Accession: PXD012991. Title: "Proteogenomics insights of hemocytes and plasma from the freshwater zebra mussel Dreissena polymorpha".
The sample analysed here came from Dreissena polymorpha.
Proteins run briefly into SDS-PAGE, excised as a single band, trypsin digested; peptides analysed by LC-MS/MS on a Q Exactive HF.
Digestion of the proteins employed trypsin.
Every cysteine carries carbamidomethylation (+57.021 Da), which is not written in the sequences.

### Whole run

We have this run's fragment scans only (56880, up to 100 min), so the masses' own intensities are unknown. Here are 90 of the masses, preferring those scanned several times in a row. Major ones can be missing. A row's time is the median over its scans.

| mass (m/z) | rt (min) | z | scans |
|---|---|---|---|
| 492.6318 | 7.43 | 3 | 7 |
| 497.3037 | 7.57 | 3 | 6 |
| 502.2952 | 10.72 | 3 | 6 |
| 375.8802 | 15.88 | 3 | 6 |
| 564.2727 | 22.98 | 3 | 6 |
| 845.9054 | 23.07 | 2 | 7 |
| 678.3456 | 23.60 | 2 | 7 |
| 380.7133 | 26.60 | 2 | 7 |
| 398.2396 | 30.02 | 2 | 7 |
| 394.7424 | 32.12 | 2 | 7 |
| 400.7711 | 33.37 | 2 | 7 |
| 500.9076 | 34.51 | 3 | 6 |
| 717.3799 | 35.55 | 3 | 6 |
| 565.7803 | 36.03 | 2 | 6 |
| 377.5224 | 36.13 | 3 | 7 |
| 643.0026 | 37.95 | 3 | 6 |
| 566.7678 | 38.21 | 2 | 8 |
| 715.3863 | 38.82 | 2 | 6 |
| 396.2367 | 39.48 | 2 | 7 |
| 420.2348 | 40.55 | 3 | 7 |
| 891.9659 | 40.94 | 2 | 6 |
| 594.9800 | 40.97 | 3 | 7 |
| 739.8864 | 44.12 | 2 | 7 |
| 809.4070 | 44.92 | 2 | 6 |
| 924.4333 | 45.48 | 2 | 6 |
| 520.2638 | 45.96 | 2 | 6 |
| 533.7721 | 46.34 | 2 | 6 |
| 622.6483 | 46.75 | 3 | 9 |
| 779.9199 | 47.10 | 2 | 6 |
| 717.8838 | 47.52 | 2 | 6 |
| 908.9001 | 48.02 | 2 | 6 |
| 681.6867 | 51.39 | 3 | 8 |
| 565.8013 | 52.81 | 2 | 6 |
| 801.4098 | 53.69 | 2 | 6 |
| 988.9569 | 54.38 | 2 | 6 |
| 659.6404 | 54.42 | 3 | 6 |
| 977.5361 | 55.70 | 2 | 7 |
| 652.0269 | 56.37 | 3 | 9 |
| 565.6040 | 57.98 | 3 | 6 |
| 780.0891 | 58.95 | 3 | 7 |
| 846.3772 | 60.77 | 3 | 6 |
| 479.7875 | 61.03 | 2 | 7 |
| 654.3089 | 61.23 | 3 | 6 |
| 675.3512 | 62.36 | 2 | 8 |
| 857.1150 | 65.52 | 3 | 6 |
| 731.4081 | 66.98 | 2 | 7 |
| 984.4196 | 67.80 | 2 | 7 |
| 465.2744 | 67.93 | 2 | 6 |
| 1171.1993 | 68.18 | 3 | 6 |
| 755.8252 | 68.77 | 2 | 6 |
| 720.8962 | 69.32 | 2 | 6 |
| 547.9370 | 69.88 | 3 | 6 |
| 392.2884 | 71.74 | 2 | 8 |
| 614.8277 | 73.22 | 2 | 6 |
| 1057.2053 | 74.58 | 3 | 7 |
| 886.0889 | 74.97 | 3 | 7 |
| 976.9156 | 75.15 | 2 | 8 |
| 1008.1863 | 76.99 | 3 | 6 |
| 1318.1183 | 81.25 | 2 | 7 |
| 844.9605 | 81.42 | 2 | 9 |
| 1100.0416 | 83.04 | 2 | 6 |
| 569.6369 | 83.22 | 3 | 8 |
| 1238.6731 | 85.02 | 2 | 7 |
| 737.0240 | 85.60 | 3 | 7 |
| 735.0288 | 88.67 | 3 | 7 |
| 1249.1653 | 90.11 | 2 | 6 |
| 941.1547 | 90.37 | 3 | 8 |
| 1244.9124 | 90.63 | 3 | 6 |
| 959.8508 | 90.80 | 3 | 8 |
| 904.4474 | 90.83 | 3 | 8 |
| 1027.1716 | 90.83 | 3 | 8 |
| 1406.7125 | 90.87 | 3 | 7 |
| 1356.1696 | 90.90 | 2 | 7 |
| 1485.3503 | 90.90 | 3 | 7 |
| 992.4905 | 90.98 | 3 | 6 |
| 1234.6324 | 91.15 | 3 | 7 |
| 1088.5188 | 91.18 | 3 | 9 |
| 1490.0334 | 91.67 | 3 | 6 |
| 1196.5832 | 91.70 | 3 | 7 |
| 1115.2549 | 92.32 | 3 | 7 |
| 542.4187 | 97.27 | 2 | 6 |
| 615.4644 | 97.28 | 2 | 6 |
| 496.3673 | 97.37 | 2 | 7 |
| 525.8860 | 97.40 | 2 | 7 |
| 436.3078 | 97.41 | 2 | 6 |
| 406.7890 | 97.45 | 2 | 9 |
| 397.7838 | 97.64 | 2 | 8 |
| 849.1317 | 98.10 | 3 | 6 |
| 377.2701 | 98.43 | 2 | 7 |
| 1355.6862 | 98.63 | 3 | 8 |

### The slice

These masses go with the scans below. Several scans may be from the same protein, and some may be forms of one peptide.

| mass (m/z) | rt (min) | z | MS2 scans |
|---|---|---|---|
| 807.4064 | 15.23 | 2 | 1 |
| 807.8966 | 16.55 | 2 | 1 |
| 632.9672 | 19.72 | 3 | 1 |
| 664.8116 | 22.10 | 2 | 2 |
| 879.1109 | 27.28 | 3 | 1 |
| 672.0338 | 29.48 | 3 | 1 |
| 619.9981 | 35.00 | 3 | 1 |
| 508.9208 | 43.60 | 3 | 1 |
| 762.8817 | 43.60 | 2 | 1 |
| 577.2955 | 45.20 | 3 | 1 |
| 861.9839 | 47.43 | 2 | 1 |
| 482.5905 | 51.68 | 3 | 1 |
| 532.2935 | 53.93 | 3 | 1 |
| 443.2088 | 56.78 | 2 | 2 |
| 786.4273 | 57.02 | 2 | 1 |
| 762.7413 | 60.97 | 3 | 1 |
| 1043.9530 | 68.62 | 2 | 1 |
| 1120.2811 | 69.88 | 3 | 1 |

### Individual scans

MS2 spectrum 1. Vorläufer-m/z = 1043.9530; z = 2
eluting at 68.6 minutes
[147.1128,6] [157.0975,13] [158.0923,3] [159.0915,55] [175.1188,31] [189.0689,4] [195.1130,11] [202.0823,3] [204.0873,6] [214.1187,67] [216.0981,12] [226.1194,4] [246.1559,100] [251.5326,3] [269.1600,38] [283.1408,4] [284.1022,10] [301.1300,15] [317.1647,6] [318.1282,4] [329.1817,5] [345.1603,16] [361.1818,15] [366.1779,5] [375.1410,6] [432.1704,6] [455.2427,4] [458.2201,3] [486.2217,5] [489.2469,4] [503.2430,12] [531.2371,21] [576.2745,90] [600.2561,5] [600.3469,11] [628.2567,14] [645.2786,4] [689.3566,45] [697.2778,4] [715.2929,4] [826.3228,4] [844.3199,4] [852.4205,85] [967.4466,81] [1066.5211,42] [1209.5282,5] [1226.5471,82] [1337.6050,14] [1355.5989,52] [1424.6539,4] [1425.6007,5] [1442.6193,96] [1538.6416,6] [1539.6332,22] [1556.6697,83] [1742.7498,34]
Fragment ions: y1+ (175.1188); y2+ (246.1559); y3+ (361.1818); y4+ (489.2469); y5+ (576.2745); y6+ (689.3566); y7+ (852.4205); y8+ (967.4466); y9+ (1066.5211); y10+ (1226.5471); y11+ (1355.5989); y12+ (1442.6193); y13+ (1556.6697); y14+ (1742.7498); b2+ (157.0975); b3+ (214.1187); b4+ (345.1603); b5+ (531.2371); b6+ (645.2786); y1-NH3+ (158.0923); y10-NH3+ (1209.5282); y12-NH3+ (1425.6007); y13-H2O+ (1538.6416); y13-NH3+ (1539.6332); b6-NH3+ (628.2567); b7-NH3+ (715.2929); b8-NH3+ (844.3199); a4+ (317.1647); a5+ (503.2430); int. GM (189.0689); int. NS (202.0823); int. SQ (216.0981); int. WN (301.1300); int. MW (318.1282); int. ISQ (329.1817); int. MWN (432.1704); W immonium (159.0915)
Rank 1: GVGMWNSECVDYISQDAR, probability 99%
Source protein: Di-N-acetylchitobiase (DPMN_062221, A0A9D4HJ44)

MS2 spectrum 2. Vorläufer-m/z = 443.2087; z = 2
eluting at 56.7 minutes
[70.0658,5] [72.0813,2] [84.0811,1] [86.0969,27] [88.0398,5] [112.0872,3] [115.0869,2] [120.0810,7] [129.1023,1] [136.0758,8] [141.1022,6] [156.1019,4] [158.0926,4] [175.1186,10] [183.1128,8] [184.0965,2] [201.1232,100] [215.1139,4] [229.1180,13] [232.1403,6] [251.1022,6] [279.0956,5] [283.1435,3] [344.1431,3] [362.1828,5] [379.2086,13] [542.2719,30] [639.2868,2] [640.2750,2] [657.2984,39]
Fragment ions: y1+ (175.1186); y2+ (232.1403); y3+ (379.2086); y4+ (542.2719); y5+ (657.2984); b2+ (229.1180); b3+ (344.1431); y1-NH3+ (158.0926); y2-NH3+ (215.1139); y3-NH3+ (362.1828); y5-H2O+ (639.2868); y5-NH3+ (640.2750); a1+ (88.0398); a2+ (201.1232); int. DY-CO (251.1022); int. DY (279.0956); L/I immonium (86.0969); R-NH3 immonium (112.0872); F immonium (120.0810); Y immonium (136.0758)
Rank 1: DLDYFGR, probability 99%
Source protein: SHSP domain-containing protein (DPMN_089062, A0A9D4KV85)

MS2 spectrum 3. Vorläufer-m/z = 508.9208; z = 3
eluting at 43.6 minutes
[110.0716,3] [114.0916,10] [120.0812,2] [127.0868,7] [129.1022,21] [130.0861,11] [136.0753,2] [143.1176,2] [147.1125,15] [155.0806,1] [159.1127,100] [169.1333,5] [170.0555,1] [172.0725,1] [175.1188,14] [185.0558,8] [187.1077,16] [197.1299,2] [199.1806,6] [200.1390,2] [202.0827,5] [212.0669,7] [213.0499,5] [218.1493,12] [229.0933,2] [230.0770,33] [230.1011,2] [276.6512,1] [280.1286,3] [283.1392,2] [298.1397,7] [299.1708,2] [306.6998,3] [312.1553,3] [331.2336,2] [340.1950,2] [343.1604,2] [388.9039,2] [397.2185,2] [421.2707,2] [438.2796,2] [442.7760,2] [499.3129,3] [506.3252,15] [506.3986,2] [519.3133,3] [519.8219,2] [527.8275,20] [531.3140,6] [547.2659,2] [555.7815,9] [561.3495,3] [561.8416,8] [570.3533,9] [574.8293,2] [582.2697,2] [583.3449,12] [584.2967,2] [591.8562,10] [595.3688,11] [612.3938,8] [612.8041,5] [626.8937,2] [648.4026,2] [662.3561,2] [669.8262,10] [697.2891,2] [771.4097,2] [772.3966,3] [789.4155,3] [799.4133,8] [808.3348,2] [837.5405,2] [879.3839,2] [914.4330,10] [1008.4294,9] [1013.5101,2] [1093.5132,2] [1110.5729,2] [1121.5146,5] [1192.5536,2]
Fragment ions: y1+ (147.1125); y2+ (218.1493); y3+ (331.2336); y5+ (531.3140); y6+ (662.3561); y7+ (799.4133); y8+ (914.4330); y9+ (1013.5101); y10+ (1110.5729); y10++ (555.7815); y11++ (584.2967); y12++ (612.8041); y14++ (669.8262); b2+ (187.1077); y1-H2O+ (129.1022); y1-NH3+ (130.0861); y2-H2O+ (200.1390); y10-NH3++ (547.2659); b4-H2O+ (283.1392); a2+ (159.1127); int. GP-CO (127.0868); int. GP (155.0806); int. PV-CO (169.1333); int. GGG (172.0725); int. PV (197.1299); int. GGGG (229.0933); int. PVD (312.1553); H immonium (110.0716)
Rank 1: SVGGGGPVDHMAELAK, probability 99%
Source protein: WH1 domain-containing protein (DPMN_088848, A0A9D4KVA4)

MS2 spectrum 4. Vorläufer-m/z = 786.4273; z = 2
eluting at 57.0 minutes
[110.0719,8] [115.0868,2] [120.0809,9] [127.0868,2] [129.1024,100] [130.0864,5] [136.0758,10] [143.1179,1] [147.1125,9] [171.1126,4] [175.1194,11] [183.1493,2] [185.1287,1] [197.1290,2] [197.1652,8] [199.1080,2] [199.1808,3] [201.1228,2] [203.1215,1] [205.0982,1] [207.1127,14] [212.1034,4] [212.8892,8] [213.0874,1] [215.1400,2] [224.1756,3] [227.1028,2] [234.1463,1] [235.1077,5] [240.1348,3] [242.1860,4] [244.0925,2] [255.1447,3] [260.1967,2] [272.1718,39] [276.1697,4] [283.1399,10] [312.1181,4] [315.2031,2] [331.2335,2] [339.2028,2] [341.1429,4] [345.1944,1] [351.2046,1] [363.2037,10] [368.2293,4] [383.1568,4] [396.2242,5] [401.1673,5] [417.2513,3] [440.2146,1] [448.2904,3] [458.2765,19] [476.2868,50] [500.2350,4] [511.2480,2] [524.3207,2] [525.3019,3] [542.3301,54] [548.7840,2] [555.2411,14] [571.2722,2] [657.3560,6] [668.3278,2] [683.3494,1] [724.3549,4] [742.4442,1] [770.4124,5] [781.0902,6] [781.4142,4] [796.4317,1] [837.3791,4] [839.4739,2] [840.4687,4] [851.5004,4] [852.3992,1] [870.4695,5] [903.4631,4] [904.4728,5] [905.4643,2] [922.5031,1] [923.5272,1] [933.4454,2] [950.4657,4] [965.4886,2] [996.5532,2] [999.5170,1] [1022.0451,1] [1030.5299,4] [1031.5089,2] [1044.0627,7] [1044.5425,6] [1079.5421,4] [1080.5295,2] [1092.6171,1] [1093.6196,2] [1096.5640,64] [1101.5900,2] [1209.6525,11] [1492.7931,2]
Fragment ions: y1+ (147.1125); y2+ (260.1967); y3+ (331.2335); y5+ (542.3301); y6+ (657.3560); y8+ (870.4695); y9+ (999.5170); y10+ (1096.5640); y10++ (548.7840); y11+ (1209.6525); b2+ (235.1077); b3+ (363.2037); b4+ (476.2868); b9+ (1030.5299); y1-H2O+ (129.1024); y1-NH3+ (130.0864); y2-H2O+ (242.1860); y5-NH3+ (525.3019); y10-NH3+ (1079.5421); b3-H2O+ (345.1944); b4-H2O+ (458.2765); a2+ (207.1127); a4+ (448.2904); int. AL (185.1287); int. PE-CO (199.1080); int. PN (212.1034); int. DP (213.0874); int. PE (227.1028); int. EN (244.0925); int. FK (276.1697); int. PNA (283.1399); int. PEN (341.1429); int. PNAL (396.2242); int. PENV (440.2146); int. PENVD (555.2411); F immonium (120.0809)
Rank 1: SFKLPENVDPNALK, probability 99%
Source protein: SHSP domain-containing protein (DPMN_089062, A0A9D4KV85)

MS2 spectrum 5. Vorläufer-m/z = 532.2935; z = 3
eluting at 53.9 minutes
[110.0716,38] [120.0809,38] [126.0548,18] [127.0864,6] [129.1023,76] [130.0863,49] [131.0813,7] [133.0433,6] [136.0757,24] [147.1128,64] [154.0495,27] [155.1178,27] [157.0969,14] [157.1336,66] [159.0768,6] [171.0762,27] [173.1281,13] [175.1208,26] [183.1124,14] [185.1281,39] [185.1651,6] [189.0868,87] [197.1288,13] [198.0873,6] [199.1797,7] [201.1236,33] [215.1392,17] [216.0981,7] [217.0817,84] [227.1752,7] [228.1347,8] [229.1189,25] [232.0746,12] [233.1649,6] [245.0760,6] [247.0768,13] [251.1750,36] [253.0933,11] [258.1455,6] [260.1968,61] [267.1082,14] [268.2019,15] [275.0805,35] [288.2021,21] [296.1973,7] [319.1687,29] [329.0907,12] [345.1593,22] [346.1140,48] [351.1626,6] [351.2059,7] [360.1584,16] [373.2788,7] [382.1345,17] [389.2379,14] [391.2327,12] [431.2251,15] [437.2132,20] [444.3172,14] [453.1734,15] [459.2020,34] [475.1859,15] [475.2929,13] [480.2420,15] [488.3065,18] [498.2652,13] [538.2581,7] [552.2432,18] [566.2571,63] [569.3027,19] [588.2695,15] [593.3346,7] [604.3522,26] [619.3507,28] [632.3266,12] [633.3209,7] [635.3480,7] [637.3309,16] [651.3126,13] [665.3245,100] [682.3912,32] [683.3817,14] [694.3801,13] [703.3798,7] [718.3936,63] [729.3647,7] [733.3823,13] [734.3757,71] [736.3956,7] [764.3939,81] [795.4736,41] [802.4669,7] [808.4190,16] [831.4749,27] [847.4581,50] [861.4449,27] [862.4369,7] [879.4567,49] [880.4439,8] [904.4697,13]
Fragment ions: y1+ (147.1128); y2+ (260.1968); y3+ (373.2788); y4+ (444.3172); y5+ (604.3522); y6+ (718.3936); y7+ (831.4749); b2+ (185.1281); b4+ (437.2132); b5+ (566.2571); b6+ (665.3245); b7+ (764.3939); y1-H2O+ (129.1023); y1-NH3+ (130.0863); a2+ (157.1336); a5+ (538.2581); a6+ (637.3309); a7+ (736.3956); int. CAI (345.1593); int. DHE (382.1345); int. ADHE (453.1734); int. INCA (459.2020); H immonium (110.0716); C(cam) immonium (133.0433)
Rank 1: LADHEVVINCAILK, probability 99%
Source protein: WH1 domain-containing protein (DPMN_088848, A0A9D4KVA4)

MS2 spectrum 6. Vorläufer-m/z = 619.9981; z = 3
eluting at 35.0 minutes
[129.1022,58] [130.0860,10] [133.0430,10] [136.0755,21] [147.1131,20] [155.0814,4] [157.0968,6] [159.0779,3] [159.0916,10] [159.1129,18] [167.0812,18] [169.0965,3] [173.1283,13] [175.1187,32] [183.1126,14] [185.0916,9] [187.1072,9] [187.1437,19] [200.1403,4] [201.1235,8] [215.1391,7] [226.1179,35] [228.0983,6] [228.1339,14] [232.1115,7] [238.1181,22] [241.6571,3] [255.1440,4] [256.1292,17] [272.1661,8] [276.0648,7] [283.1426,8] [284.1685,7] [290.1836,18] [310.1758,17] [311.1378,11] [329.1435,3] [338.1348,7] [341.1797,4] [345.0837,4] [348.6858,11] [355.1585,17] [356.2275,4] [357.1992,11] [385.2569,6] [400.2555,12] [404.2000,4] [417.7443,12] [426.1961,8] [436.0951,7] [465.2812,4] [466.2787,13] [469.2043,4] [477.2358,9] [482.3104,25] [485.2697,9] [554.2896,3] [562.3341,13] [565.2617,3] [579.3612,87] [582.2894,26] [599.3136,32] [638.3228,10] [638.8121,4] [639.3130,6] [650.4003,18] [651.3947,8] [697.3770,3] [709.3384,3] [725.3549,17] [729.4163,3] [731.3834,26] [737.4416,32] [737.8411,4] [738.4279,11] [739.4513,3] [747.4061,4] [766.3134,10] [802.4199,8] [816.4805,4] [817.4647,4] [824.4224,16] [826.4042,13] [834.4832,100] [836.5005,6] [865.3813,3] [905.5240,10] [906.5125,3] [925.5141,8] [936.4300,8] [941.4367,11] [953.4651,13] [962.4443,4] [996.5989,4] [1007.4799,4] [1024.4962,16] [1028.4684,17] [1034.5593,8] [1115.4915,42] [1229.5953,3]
Fragment ions: y1+ (175.1187); y3+ (385.2569); y4+ (482.3104); y4++ (241.6571); y5+ (579.3612); y5++ (290.1836); y6+ (650.4003); y8+ (834.4832); y8++ (417.7443); y9+ (905.5240); y10+ (1034.5593); b3+ (356.2275); b4+ (485.2697); b5+ (599.3136); b6++ (348.6858); b7+ (824.4224); b8+ (953.4651); b8++ (477.2358); b9+ (1024.4962); y4-NH3+ (465.2812); y5-NH3+ (562.3341); y8-H2O+ (816.4805); y8-NH3+ (817.4647); b2-NH3+ (226.1179); b5-NH3+ (582.2894); b7-NH3++ (404.2000); b8-NH3+ (936.4300); b9-NH3+ (1007.4799); int. PS-CO (157.0968); int. SA (159.0779); int. PS-H2O (167.0812); int. AP (169.0965); int. PS (185.0916); int. NI-CO (200.1403); int. NI (228.1339); int. APS-H2O (238.1181); int. APS (256.1292); int. QEA (329.1435); int. PQE (355.1585); int. PQEA (426.1961); int. ENPQ (469.2043)
Rank 1: KNIENPQEAPSAPPPIR, probability 99%
Source protein: WH1 domain-containing protein (DPMN_088848, A0A9D4KVA4)

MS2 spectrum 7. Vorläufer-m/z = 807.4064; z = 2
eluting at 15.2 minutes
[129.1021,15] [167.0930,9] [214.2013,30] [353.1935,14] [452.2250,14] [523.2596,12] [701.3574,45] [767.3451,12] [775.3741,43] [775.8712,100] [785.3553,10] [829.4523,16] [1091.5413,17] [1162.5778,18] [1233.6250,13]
Fragment ions: y7+ (701.3574); y8+ (829.4523); y10+ (1091.5413); y11+ (1162.5778); y12+ (1233.6250); b5+ (452.2250); b6+ (523.2596); b8+ (785.3553); y1-H2O+ (129.1021); b8-H2O+ (767.3451)
Rank 1: VSGHAAFDKPATNGNK, probability 90%
Source protein: WH1 domain-containing protein (DPMN_088848, A0A9D4KVA4)

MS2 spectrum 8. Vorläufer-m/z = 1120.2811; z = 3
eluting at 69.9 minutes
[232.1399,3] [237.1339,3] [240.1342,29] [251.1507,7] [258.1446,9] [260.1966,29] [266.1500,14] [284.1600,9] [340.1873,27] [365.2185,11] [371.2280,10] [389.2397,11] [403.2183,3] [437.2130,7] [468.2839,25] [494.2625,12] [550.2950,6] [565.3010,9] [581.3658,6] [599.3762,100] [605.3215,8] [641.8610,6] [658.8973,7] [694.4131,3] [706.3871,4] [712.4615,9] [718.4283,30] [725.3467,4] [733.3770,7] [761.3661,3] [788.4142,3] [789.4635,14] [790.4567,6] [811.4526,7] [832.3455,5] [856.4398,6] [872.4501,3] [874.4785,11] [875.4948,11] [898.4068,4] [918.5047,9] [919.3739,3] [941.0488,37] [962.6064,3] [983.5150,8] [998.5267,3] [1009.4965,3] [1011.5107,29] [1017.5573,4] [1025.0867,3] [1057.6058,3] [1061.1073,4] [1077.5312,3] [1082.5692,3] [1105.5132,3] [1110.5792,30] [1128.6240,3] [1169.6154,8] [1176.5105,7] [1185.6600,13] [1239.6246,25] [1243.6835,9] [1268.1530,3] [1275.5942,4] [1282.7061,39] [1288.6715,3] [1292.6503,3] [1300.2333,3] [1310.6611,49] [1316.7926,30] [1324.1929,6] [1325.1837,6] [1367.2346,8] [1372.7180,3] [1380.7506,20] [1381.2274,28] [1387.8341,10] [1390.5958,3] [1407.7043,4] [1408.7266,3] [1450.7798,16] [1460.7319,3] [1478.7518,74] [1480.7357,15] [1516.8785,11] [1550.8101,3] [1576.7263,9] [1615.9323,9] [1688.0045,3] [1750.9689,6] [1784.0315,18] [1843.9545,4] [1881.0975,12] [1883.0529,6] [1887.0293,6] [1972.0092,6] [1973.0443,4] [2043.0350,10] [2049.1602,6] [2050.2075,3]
Fragment ions: y2+ (260.1966); y3+ (389.2397); y5+ (599.3762); y6+ (712.4615); y8+ (962.6064); y11+ (1316.7926); y11++ (658.8973); y12+ (1387.8341); y12++ (694.4131); y13+ (1516.8785); y14+ (1615.9323); y16+ (1784.0315); y17+ (1881.0975); y17++ (941.0488); y19+ (2049.1602); y19++ (1025.0867); b4+ (403.2183); b8+ (761.3661); b10+ (1011.5107); b11+ (1110.5792); b12+ (1239.6246); b13+ (1310.6611); b14+ (1407.7043); b15+ (1478.7518); b16++ (788.4142); b18++ (872.4501); b20+ (1972.0092); b21+ (2043.0350); b26++ (1324.1929); b27++ (1380.7506); y3-H2O+ (371.2280); y5-H2O+ (581.3658); b3-H2O+ (284.1600); b9-H2O+ (856.4398); b13-H2O+ (1292.6503); b15-H2O+ (1460.7319); a8+ (733.3770); a10+ (983.5150); int. HV (237.1339); int. APA (240.1342); int. LH (251.1507); int. KE (258.1446); int. PAP (266.1500); int. PIE (340.1873); int. PPAV (365.2185); int. HVEA (437.2130); int. PIEK (468.2839); int. PPAVE (494.2625); int. PPAVEA (565.3010); int. PKEHLI (718.4283)
Rank 1: STLTSDGVLHVEAPAPPAVEAPKEHLIPIEKL, probability 99%
Source protein: SHSP domain-containing protein (DPMN_089062, A0A9D4KV85)

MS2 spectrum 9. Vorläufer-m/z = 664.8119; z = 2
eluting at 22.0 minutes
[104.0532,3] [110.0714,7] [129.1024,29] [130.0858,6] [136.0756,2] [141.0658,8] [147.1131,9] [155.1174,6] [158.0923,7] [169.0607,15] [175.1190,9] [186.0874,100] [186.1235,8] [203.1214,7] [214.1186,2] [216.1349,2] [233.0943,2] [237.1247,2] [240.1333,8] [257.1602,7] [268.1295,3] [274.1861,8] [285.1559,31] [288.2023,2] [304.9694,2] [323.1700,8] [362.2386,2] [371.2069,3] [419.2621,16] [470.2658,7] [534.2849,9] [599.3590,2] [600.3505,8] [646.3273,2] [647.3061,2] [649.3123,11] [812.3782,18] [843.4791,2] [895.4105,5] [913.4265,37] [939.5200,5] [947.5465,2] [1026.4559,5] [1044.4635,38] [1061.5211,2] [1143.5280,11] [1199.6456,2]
Fragment ions: y1+ (147.1131); y3+ (362.2386); y4+ (419.2621); y5+ (534.2849); y6+ (649.3123); y7+ (812.3782); y8+ (913.4265); y9+ (1044.4635); y10+ (1143.5280); b2+ (186.0874); b3+ (285.1559); y1-H2O+ (129.1024); y1-NH3+ (130.0858); y8-H2O+ (895.4105); y9-H2O+ (1026.4559); b2-NH3+ (169.0607); b3-NH3+ (268.1295); a2+ (158.0923); a3+ (257.1602); int. NV-CO (186.1235); int. NV (214.1186); int. SK (216.1349); int. MT (233.0943); M immonium (104.0532); Y immonium (136.0756)
Rank 1: ANVMTYDDGSKK, probability 99%
Source protein: WH1 domain-containing protein (DPMN_088848, A0A9D4KVA4)

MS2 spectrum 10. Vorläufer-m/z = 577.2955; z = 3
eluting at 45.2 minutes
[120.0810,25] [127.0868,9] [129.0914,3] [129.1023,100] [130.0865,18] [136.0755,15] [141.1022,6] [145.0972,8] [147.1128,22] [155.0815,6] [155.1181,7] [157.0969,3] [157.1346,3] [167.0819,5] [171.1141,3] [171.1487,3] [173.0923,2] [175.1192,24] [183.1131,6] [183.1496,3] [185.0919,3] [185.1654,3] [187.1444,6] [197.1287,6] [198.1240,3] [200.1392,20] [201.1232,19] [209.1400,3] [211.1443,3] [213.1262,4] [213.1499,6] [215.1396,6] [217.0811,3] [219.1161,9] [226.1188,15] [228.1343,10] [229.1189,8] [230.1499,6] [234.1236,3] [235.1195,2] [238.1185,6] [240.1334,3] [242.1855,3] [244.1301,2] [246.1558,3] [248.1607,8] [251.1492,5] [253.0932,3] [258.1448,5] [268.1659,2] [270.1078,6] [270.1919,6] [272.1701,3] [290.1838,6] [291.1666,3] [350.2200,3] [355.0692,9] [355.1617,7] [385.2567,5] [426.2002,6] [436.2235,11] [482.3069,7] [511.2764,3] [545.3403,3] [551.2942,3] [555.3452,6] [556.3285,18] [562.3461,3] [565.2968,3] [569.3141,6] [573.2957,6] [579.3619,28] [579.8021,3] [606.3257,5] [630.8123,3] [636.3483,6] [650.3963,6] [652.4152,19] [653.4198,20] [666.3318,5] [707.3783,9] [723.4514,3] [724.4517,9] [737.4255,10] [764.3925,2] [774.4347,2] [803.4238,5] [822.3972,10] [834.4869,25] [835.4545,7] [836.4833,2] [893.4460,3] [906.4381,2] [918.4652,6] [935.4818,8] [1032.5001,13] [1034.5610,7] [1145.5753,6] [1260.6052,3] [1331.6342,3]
Against scan 6, this peptide measures about 128.11 Da lighter. Shared peaks include scan 6's y1+, y3+, y4+, y5+, y5++, y6+, y8+ and y10+.
Fragment ions: y1+ (175.1192); y3+ (385.2567); y4+ (482.3069); y5+ (579.3619); y5++ (290.1838); y6+ (650.3963); y7+ (737.4255); y8+ (834.4869); y10+ (1034.5610); b2+ (228.1343); y2-H2O+ (270.1919); y11-NH3++ (573.2957); a2+ (200.1392); int. PQE (355.1617); int. PQEA (426.2002)
Rank 1: NIENPQEAPSAPPPIR, probability 90%
Source protein: WH1 domain-containing protein (DPMN_088848, A0A9D4KVA4)

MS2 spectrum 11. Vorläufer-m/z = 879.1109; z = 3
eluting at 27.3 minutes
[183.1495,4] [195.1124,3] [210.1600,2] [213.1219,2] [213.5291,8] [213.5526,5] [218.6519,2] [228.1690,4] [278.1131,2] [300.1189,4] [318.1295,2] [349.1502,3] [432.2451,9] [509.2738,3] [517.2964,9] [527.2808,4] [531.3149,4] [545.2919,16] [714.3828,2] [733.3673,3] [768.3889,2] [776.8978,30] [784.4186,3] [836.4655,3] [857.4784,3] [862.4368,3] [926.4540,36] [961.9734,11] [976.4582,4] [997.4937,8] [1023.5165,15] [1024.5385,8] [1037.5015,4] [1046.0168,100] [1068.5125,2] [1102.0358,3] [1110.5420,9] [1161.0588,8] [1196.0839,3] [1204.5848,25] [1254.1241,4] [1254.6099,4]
Fragment ions: y18++ (776.8978); y21++ (926.4540); y22++ (961.9734); y23++ (997.4937); y24++ (1046.0168); y25++ (1110.5420); y26++ (1161.0588); y27++ (1204.5848); y28++ (1254.1241); b2+ (228.1690); b5+ (545.2919); b8+ (784.4186); y18-NH3++ (768.3889); y24-NH3++ (1037.5015); y25-NH3++ (1102.0358); b2-H2O+ (210.1600); b5-H2O+ (527.2808); a5+ (517.2964); int. PP (195.1124); int. PSD (300.1189); int. STE (318.1295)
Rank 1: KVSTEPAAPSDSAASGRPPAGGGVANAGR, probability 90%
Source protein: WH1 domain-containing protein (DPMN_088848, A0A9D4KVA4)

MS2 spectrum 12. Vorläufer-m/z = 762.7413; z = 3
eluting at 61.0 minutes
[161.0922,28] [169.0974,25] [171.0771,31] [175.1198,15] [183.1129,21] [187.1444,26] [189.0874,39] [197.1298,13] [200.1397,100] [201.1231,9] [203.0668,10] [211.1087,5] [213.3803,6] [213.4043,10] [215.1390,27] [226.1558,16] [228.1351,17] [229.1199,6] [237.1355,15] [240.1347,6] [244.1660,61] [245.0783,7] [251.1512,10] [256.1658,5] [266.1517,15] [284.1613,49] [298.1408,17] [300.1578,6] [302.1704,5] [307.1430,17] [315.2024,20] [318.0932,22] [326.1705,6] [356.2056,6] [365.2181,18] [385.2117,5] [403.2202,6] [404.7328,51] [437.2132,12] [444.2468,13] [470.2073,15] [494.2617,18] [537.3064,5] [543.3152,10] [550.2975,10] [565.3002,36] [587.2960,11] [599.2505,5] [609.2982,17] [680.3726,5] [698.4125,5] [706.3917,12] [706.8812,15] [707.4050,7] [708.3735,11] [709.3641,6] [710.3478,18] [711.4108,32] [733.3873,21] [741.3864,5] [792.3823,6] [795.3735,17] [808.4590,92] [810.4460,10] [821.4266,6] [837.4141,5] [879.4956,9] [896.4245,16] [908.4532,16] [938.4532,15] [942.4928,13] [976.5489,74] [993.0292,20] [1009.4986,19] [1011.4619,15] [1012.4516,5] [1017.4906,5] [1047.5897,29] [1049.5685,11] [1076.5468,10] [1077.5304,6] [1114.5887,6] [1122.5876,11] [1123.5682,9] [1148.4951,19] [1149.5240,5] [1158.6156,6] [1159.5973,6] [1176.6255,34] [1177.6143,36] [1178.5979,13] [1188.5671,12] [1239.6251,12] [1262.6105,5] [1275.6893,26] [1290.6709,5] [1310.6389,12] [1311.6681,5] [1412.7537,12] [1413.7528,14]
Compared with scan 8, the neutral mass is about 1072.62 Da lighter. Recurring here: that scan's b4+ and b12+. Moved by the same mass, divided by the ion's charge: scan 8's y11+ to 244.1660 (y2+ here), y14+ to 543.3152 (y5+ here), y16+ to 711.4108 (y7+ here), y17+ to 808.4590 (y8+ here), y17++ to 404.7328 (y8++ here).
Fragment ions: y2+ (244.1660); y3+ (315.2024); y4+ (444.2468); y5+ (543.3152); y7+ (711.4108); y7++ (356.2056); y8+ (808.4590); y8++ (404.7328); y9+ (879.4956); y10+ (976.5489); y11+ (1047.5897); y12+ (1176.6255); y13+ (1275.6893); y14+ (1412.7537); y14++ (706.8812); y19++ (942.4928); y20++ (993.0292); y21++ (1049.5685); b2+ (189.0874); b3+ (302.1704); b4+ (403.2202); b12+ (1239.6251); y2-H2O+ (226.1558); y12-H2O+ (1158.6156); y12-NH3+ (1159.5973); b2-H2O+ (171.0771); b3-H2O+ (284.1613); b4-H2O+ (385.2117); a2+ (161.0922); int. AP (169.0974); int. TL-CO (187.1444); int. TL-H2O (197.1298); int. VE-CO (201.1231); int. SD (203.0668); int. VE-H2O (211.1087); int. TL (215.1390); int. VE (229.1199); int. HV (237.1355); int. APA (240.1347); int. LH (251.1512); int. PAP (266.1517); int. EAP (298.1408); int. VEA (300.1578); int. PPAV (365.2181); int. HVEA (437.2132); int. PPAVE (494.2617); int. PPAVEA (565.3002); y14+ isotope (1413.7528)
Rank 1: STLTSDGVLHVEAPAPPAVEAPK, probability 99%
Source protein: SHSP domain-containing protein (DPMN_089062, A0A9D4KV85)

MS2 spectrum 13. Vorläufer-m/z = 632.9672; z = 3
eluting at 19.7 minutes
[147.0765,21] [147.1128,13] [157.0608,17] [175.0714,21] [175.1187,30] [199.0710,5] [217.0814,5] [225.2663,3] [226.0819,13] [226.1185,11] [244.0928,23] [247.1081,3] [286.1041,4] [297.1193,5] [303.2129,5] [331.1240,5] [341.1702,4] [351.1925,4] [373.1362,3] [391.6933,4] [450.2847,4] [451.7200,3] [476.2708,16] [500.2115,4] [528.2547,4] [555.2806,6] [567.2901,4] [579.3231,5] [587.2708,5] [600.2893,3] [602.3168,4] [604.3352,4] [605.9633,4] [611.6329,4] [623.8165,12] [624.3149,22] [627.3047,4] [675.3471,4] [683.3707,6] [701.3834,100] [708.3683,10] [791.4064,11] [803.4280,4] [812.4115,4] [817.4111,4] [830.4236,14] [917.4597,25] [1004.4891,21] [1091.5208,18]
Fragment ions: none
Rank 1: no reliable match

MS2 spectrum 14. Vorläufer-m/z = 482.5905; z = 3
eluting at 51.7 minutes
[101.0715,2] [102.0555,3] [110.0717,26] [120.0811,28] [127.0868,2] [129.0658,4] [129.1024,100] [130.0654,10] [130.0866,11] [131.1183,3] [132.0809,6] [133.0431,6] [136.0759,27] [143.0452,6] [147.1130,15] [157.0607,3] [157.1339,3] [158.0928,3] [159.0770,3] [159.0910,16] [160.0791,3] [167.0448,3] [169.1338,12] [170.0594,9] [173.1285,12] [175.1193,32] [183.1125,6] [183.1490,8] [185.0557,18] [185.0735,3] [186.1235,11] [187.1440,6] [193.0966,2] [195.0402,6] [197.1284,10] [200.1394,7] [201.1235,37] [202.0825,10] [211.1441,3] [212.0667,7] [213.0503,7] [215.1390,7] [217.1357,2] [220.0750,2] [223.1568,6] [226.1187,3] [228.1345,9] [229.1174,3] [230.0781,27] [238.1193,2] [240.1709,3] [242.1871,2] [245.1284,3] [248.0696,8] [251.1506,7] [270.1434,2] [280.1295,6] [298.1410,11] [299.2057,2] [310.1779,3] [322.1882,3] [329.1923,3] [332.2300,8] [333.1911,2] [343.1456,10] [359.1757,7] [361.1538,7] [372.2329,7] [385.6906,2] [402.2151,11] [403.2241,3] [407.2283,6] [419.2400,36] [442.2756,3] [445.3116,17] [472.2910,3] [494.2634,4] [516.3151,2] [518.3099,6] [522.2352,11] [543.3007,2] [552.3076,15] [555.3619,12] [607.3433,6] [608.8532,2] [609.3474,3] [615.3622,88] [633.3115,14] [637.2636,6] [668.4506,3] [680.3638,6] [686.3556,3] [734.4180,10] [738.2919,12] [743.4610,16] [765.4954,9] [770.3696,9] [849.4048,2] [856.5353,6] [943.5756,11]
Fragment ions: y1+ (175.1193); y2+ (322.1882); y3+ (419.2400); y4+ (518.3099); y5+ (615.3622); y6+ (743.4610); y6++ (372.2329); y7+ (856.5353); y8+ (943.5756); y8++ (472.2910); y9++ (552.3076); y10++ (608.8532); b2+ (230.0781); y1-NH3+ (158.0928); y3-NH3+ (402.2151); y9-H2O++ (543.3007); b2-H2O+ (212.0667); b2-NH3+ (213.0503); a2+ (202.0825); int. ICS-H2O (343.1456); int. ICS (361.1538); F immonium (120.0811); C(cam) immonium (133.0431)
Rank 1: DNICSIKPVPFR, probability 99%
Source protein: Di-N-acetylchitobiase (DPMN_062221, A0A9D4HJ44)

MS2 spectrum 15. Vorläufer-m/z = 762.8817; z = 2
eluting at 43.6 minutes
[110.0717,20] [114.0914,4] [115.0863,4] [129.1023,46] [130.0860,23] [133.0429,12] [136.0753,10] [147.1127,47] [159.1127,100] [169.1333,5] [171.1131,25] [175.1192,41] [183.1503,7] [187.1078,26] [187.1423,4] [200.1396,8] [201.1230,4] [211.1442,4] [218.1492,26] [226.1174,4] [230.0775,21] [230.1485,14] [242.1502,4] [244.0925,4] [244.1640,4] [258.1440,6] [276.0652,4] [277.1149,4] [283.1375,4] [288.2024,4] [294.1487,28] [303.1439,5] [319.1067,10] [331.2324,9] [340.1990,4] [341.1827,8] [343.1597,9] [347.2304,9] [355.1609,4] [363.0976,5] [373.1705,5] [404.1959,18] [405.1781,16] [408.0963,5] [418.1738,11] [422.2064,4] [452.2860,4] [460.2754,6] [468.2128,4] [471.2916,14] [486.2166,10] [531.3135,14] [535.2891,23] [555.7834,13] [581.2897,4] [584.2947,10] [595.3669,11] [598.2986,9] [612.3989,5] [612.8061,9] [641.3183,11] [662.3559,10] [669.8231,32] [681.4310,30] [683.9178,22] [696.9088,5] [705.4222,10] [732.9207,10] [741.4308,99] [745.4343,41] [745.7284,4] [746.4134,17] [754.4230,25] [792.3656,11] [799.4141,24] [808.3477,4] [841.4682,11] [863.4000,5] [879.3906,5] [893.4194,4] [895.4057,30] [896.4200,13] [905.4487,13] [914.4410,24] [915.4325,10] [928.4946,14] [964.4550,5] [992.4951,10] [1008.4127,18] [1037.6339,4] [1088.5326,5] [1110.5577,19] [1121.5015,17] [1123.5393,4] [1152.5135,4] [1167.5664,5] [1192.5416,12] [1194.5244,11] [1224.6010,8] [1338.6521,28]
Same neutral mass as scan 3, in a different charge state and at about the same time. Shared peaks include that scan's y6+, y7+, y8+, y10+, y10++, y11++, y12++ and y14++.
Fragment ions: y1+ (147.1127); y2+ (218.1492); y3+ (331.2324); y4+ (460.2754); y5+ (531.3135); y6+ (662.3559); y7+ (799.4141); y8+ (914.4410); y10+ (1110.5577); y10++ (555.7834); y11+ (1167.5664); y11++ (584.2947); y12+ (1224.6010); y12++ (612.8061); y13++ (641.3183); y14+ (1338.6521); y14++ (669.8231); b2+ (187.1078); b10+ (863.4000); b13+ (1194.5244); y1-H2O+ (129.1023); y1-NH3+ (130.0860); y2-H2O+ (200.1396); y2-NH3+ (201.1230); y8-H2O+ (896.4200); b3-H2O+ (226.1174); b4-H2O+ (283.1375); a2+ (159.1127); H immonium (110.0717)
Rank 1: SVGGGGPVDHMAELAK, probability 90%
Source protein: WH1 domain-containing protein (DPMN_088848, A0A9D4KVA4)
Likely co-fragmented peptide: LGSDCSCPILQM[Oxidation]K (2+), giving b2+ (171.1131); b3+ (258.1440); y2+ (294.1487); b4+ (373.1705); y3+ (422.2064); y4+ (535.2891); y8+ (992.4951); y9+ (1152.5135)

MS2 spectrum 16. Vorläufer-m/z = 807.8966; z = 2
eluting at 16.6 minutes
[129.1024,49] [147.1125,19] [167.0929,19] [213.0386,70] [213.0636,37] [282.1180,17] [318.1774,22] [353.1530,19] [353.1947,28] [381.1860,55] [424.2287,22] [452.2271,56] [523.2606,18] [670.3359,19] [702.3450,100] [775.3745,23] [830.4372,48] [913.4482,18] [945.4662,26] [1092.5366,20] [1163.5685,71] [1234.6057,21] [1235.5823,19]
Relative to scan 7, this peptide measures about 0.98 Da heavier. Recurring here: that scan's b5+ and b6+. Shifted by that mass: that scan's y7+ to 702.3450, y8+ to 830.4372, y10+ to 1092.5366, y11+ to 1163.5685, y12+ to 1234.6057.
Fragment ions: y1+ (147.1125); y3+ (318.1774); y7+ (702.3450); y8+ (830.4372); y9+ (945.4662); y10+ (1092.5366); y11+ (1163.5685); y12+ (1234.6057); b4+ (381.1860); b5+ (452.2271); b6+ (523.2606); b7+ (670.3359); b9+ (913.4482); y1-H2O+ (129.1024); a4+ (353.1947); a5+ (424.2287); int. SGH (282.1180)
Rank 1: VSGHAAFDKPATN[Deamidated]GNK, probability 90%
Source protein: WH1 domain-containing protein (DPMN_088848, A0A9D4KVA4)

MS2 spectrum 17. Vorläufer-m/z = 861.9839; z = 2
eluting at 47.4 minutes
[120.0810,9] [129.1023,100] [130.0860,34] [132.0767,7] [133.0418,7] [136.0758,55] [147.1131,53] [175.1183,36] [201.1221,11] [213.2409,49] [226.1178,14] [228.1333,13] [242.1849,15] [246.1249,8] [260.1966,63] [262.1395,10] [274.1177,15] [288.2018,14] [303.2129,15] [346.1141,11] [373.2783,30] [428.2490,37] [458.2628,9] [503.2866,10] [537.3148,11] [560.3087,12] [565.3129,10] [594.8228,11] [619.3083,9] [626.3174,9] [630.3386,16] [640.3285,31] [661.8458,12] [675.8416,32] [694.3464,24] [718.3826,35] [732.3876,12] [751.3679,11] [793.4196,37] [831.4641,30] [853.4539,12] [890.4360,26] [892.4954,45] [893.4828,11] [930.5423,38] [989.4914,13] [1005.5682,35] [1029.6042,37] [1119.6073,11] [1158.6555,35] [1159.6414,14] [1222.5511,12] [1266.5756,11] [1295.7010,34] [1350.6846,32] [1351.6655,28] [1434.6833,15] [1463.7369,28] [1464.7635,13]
Compared with scan 5, this peptide measures about 128.09 Da heavier. Shared peaks include that scan's y1+, y2+, y3+, y6+ and y7+. Shifted by that mass: that scan's b4+ to 565.3129 (b5+ here), b5+ to 694.3464 (b6+ here), b6+ to 793.4196 (b7+ here), b7+ to 892.4954 (b8+ here).
Fragment ions: y1+ (147.1131); y2+ (260.1966); y3+ (373.2783); y6+ (718.3826); y7+ (831.4641); y8+ (930.5423); y9+ (1029.6042); y10+ (1158.6555); y11+ (1295.7010); b2+ (242.1849); b4+ (428.2490); b5+ (565.3129); b6+ (694.3464); b7+ (793.4196); b8+ (892.4954); b9+ (1005.5682); b9++ (503.2866); b10+ (1119.6073); b10++ (560.3087); b11++ (640.3285); b12+ (1350.6846); b12++ (675.8416); b13++ (732.3876); y1-H2O+ (129.1023); y1-NH3+ (130.0860); y13-NH3+ (1464.7635); a5+ (537.3148); parent-NH3++ (853.4539); int. IN (228.1333); int. NCA (346.1141); C(cam) immonium (133.0418)
Rank 1: KLADHEVVINCAILK, probability 99%
Source protein: WH1 domain-containing protein (DPMN_088848, A0A9D4KVA4)

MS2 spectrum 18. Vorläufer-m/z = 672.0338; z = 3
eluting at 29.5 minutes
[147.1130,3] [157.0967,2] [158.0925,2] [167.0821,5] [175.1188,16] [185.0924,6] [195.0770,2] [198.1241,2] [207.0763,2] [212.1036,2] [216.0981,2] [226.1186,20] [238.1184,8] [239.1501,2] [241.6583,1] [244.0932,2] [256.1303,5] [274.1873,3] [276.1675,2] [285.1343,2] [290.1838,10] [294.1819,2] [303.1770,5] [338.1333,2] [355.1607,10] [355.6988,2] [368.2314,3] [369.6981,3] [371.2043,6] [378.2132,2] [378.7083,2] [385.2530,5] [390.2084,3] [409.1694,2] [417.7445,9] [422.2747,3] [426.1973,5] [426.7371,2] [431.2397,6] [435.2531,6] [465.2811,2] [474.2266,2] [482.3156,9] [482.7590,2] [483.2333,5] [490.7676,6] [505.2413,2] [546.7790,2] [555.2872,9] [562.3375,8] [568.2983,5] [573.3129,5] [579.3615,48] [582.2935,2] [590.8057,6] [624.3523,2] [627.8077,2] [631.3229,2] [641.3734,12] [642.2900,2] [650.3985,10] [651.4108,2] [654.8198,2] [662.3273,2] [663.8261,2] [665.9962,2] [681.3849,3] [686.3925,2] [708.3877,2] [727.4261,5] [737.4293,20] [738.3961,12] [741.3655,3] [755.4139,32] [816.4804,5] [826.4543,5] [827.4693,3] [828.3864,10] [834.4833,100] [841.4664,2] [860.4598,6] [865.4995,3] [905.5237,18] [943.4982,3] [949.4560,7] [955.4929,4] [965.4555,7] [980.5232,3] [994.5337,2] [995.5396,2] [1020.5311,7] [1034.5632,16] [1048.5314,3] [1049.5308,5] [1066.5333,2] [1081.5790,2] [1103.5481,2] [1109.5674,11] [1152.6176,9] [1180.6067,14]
Relative to scan 6, this peptide measures about 156.11 Da heavier. Recurring here: that scan's y4++, y5+, y5++, y6+, y8+, y8++, y9+ and y10+. Moved by the same mass, divided by the ion's charge: scan 6's b4+ to 641.3734 (b5+ here), b5+ to 755.4139 (b6+ here), b6++ to 426.7371 (b7++ here), b7+ to 980.5232 (b8+ here), b8+ to 1109.5674 (b9+ here).
Fragment ions: y1+ (175.1188); y3+ (385.2530); y4++ (241.6583); y5+ (579.3615); y5++ (290.1838); y6+ (650.3985); y7+ (737.4293); y8+ (834.4833); y8++ (417.7445); y9+ (905.5237); y10+ (1034.5632); b5+ (641.3734); b6+ (755.4139); b6++ (378.2132); b7++ (426.7371); b8+ (980.5232); b8++ (490.7676); b9+ (1109.5674); b9++ (555.2872); b10+ (1180.6067); b10++ (590.8057); y1-NH3+ (158.0925); y3-NH3+ (368.2314); y4-NH3+ (465.2811); y5-NH3+ (562.3375); y8-H2O+ (816.4804); b5-NH3+ (624.3523); b6-NH3+ (738.3961); b6-NH3++ (369.6981); b9-NH3++ (546.7790); b10-NH3++ (582.2935); a9+ (1081.5790); a10+ (1152.6176); int. PS-CO (157.0967); int. PS-H2O (167.0821); int. PS (185.0924); int. PQ-CO (198.1241); int. NP (212.1036); int. EN-CO (216.0981); int. PQ (226.1186); int. APS-H2O (238.1184); int. EN (244.0932); int. APS (256.1303); int. PQE (355.1607); int. PQEA (426.1973)
Rank 1: RKNIENPQEAPSAPPPIR, probability 99%
Source protein: WH1 domain-containing protein (DPMN_088848, A0A9D4KVA4)

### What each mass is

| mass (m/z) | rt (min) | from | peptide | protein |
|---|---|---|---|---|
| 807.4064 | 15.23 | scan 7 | VSGHAAFDKPATNGNK | WH1 domain-containing protein (A0A9D4KVA4) |
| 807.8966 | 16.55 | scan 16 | VSGHAAFDKPATN[Deamidated]GNK | WH1 domain-containing protein (A0A9D4KVA4) |
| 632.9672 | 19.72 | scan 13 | not assigned | - |
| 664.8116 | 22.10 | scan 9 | ANVMTYDDGSKK | WH1 domain-containing protein (A0A9D4KVA4) |
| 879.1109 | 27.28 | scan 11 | KVSTEPAAPSDSAASGRPPAGGGVANAGR | WH1 domain-containing protein (A0A9D4KVA4) |
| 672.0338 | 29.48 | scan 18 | RKNIENPQEAPSAPPPIR | WH1 domain-containing protein (A0A9D4KVA4) |
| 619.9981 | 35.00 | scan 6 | KNIENPQEAPSAPPPIR | WH1 domain-containing protein (A0A9D4KVA4) |
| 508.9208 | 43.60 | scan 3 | SVGGGGPVDHMAELAK | WH1 domain-containing protein (A0A9D4KVA4) |
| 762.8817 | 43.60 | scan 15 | SVGGGGPVDHMAELAK | WH1 domain-containing protein (A0A9D4KVA4) |
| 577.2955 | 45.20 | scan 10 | NIENPQEAPSAPPPIR | WH1 domain-containing protein (A0A9D4KVA4) |
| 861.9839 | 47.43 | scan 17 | KLADHEVVINCAILK | WH1 domain-containing protein (A0A9D4KVA4) |
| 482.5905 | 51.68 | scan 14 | DNICSIKPVPFR | Di-N-acetylchitobiase (A0A9D4HJ44) |
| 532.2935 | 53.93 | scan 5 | LADHEVVINCAILK | WH1 domain-containing protein (A0A9D4KVA4) |
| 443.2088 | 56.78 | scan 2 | DLDYFGR | SHSP domain-containing protein (A0A9D4KV85) |
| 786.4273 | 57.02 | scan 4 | SFKLPENVDPNALK | SHSP domain-containing protein (A0A9D4KV85) |
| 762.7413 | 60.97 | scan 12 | STLTSDGVLHVEAPAPPAVEAPK | SHSP domain-containing protein (A0A9D4KV85) |
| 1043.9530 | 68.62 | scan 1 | GVGMWNSECVDYISQDAR | Di-N-acetylchitobiase (A0A9D4HJ44) |
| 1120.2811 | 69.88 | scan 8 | STLTSDGVLHVEAPAPPAVEAPKEHLIPIEKL | SHSP domain-containing protein (A0A9D4KV85) |

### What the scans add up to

- Scans 1 and 14: 2 peptides of Di-N-acetylchitobiase (DPMN_062221, A0A9D4HJ44). These scans cover residues 264-275 and 347-364 of its 389 residues.
- Scans 2, 4, 8 and 12: 4 peptides of SHSP domain-containing protein (DPMN_089062, A0A9D4KV85). These scans cover residues 12-18 and 128-173 of its 173 residues.
- Scans 3, 5, 6, 7, 9, 10, 11, 15, 16, 17 and 18: 9 peptides of WH1 domain-containing protein (DPMN_088848, A0A9D4KVA4). These scans cover residues 11-22, 52-66, 267-311, 316-333 and 344-359 of its 469 residues.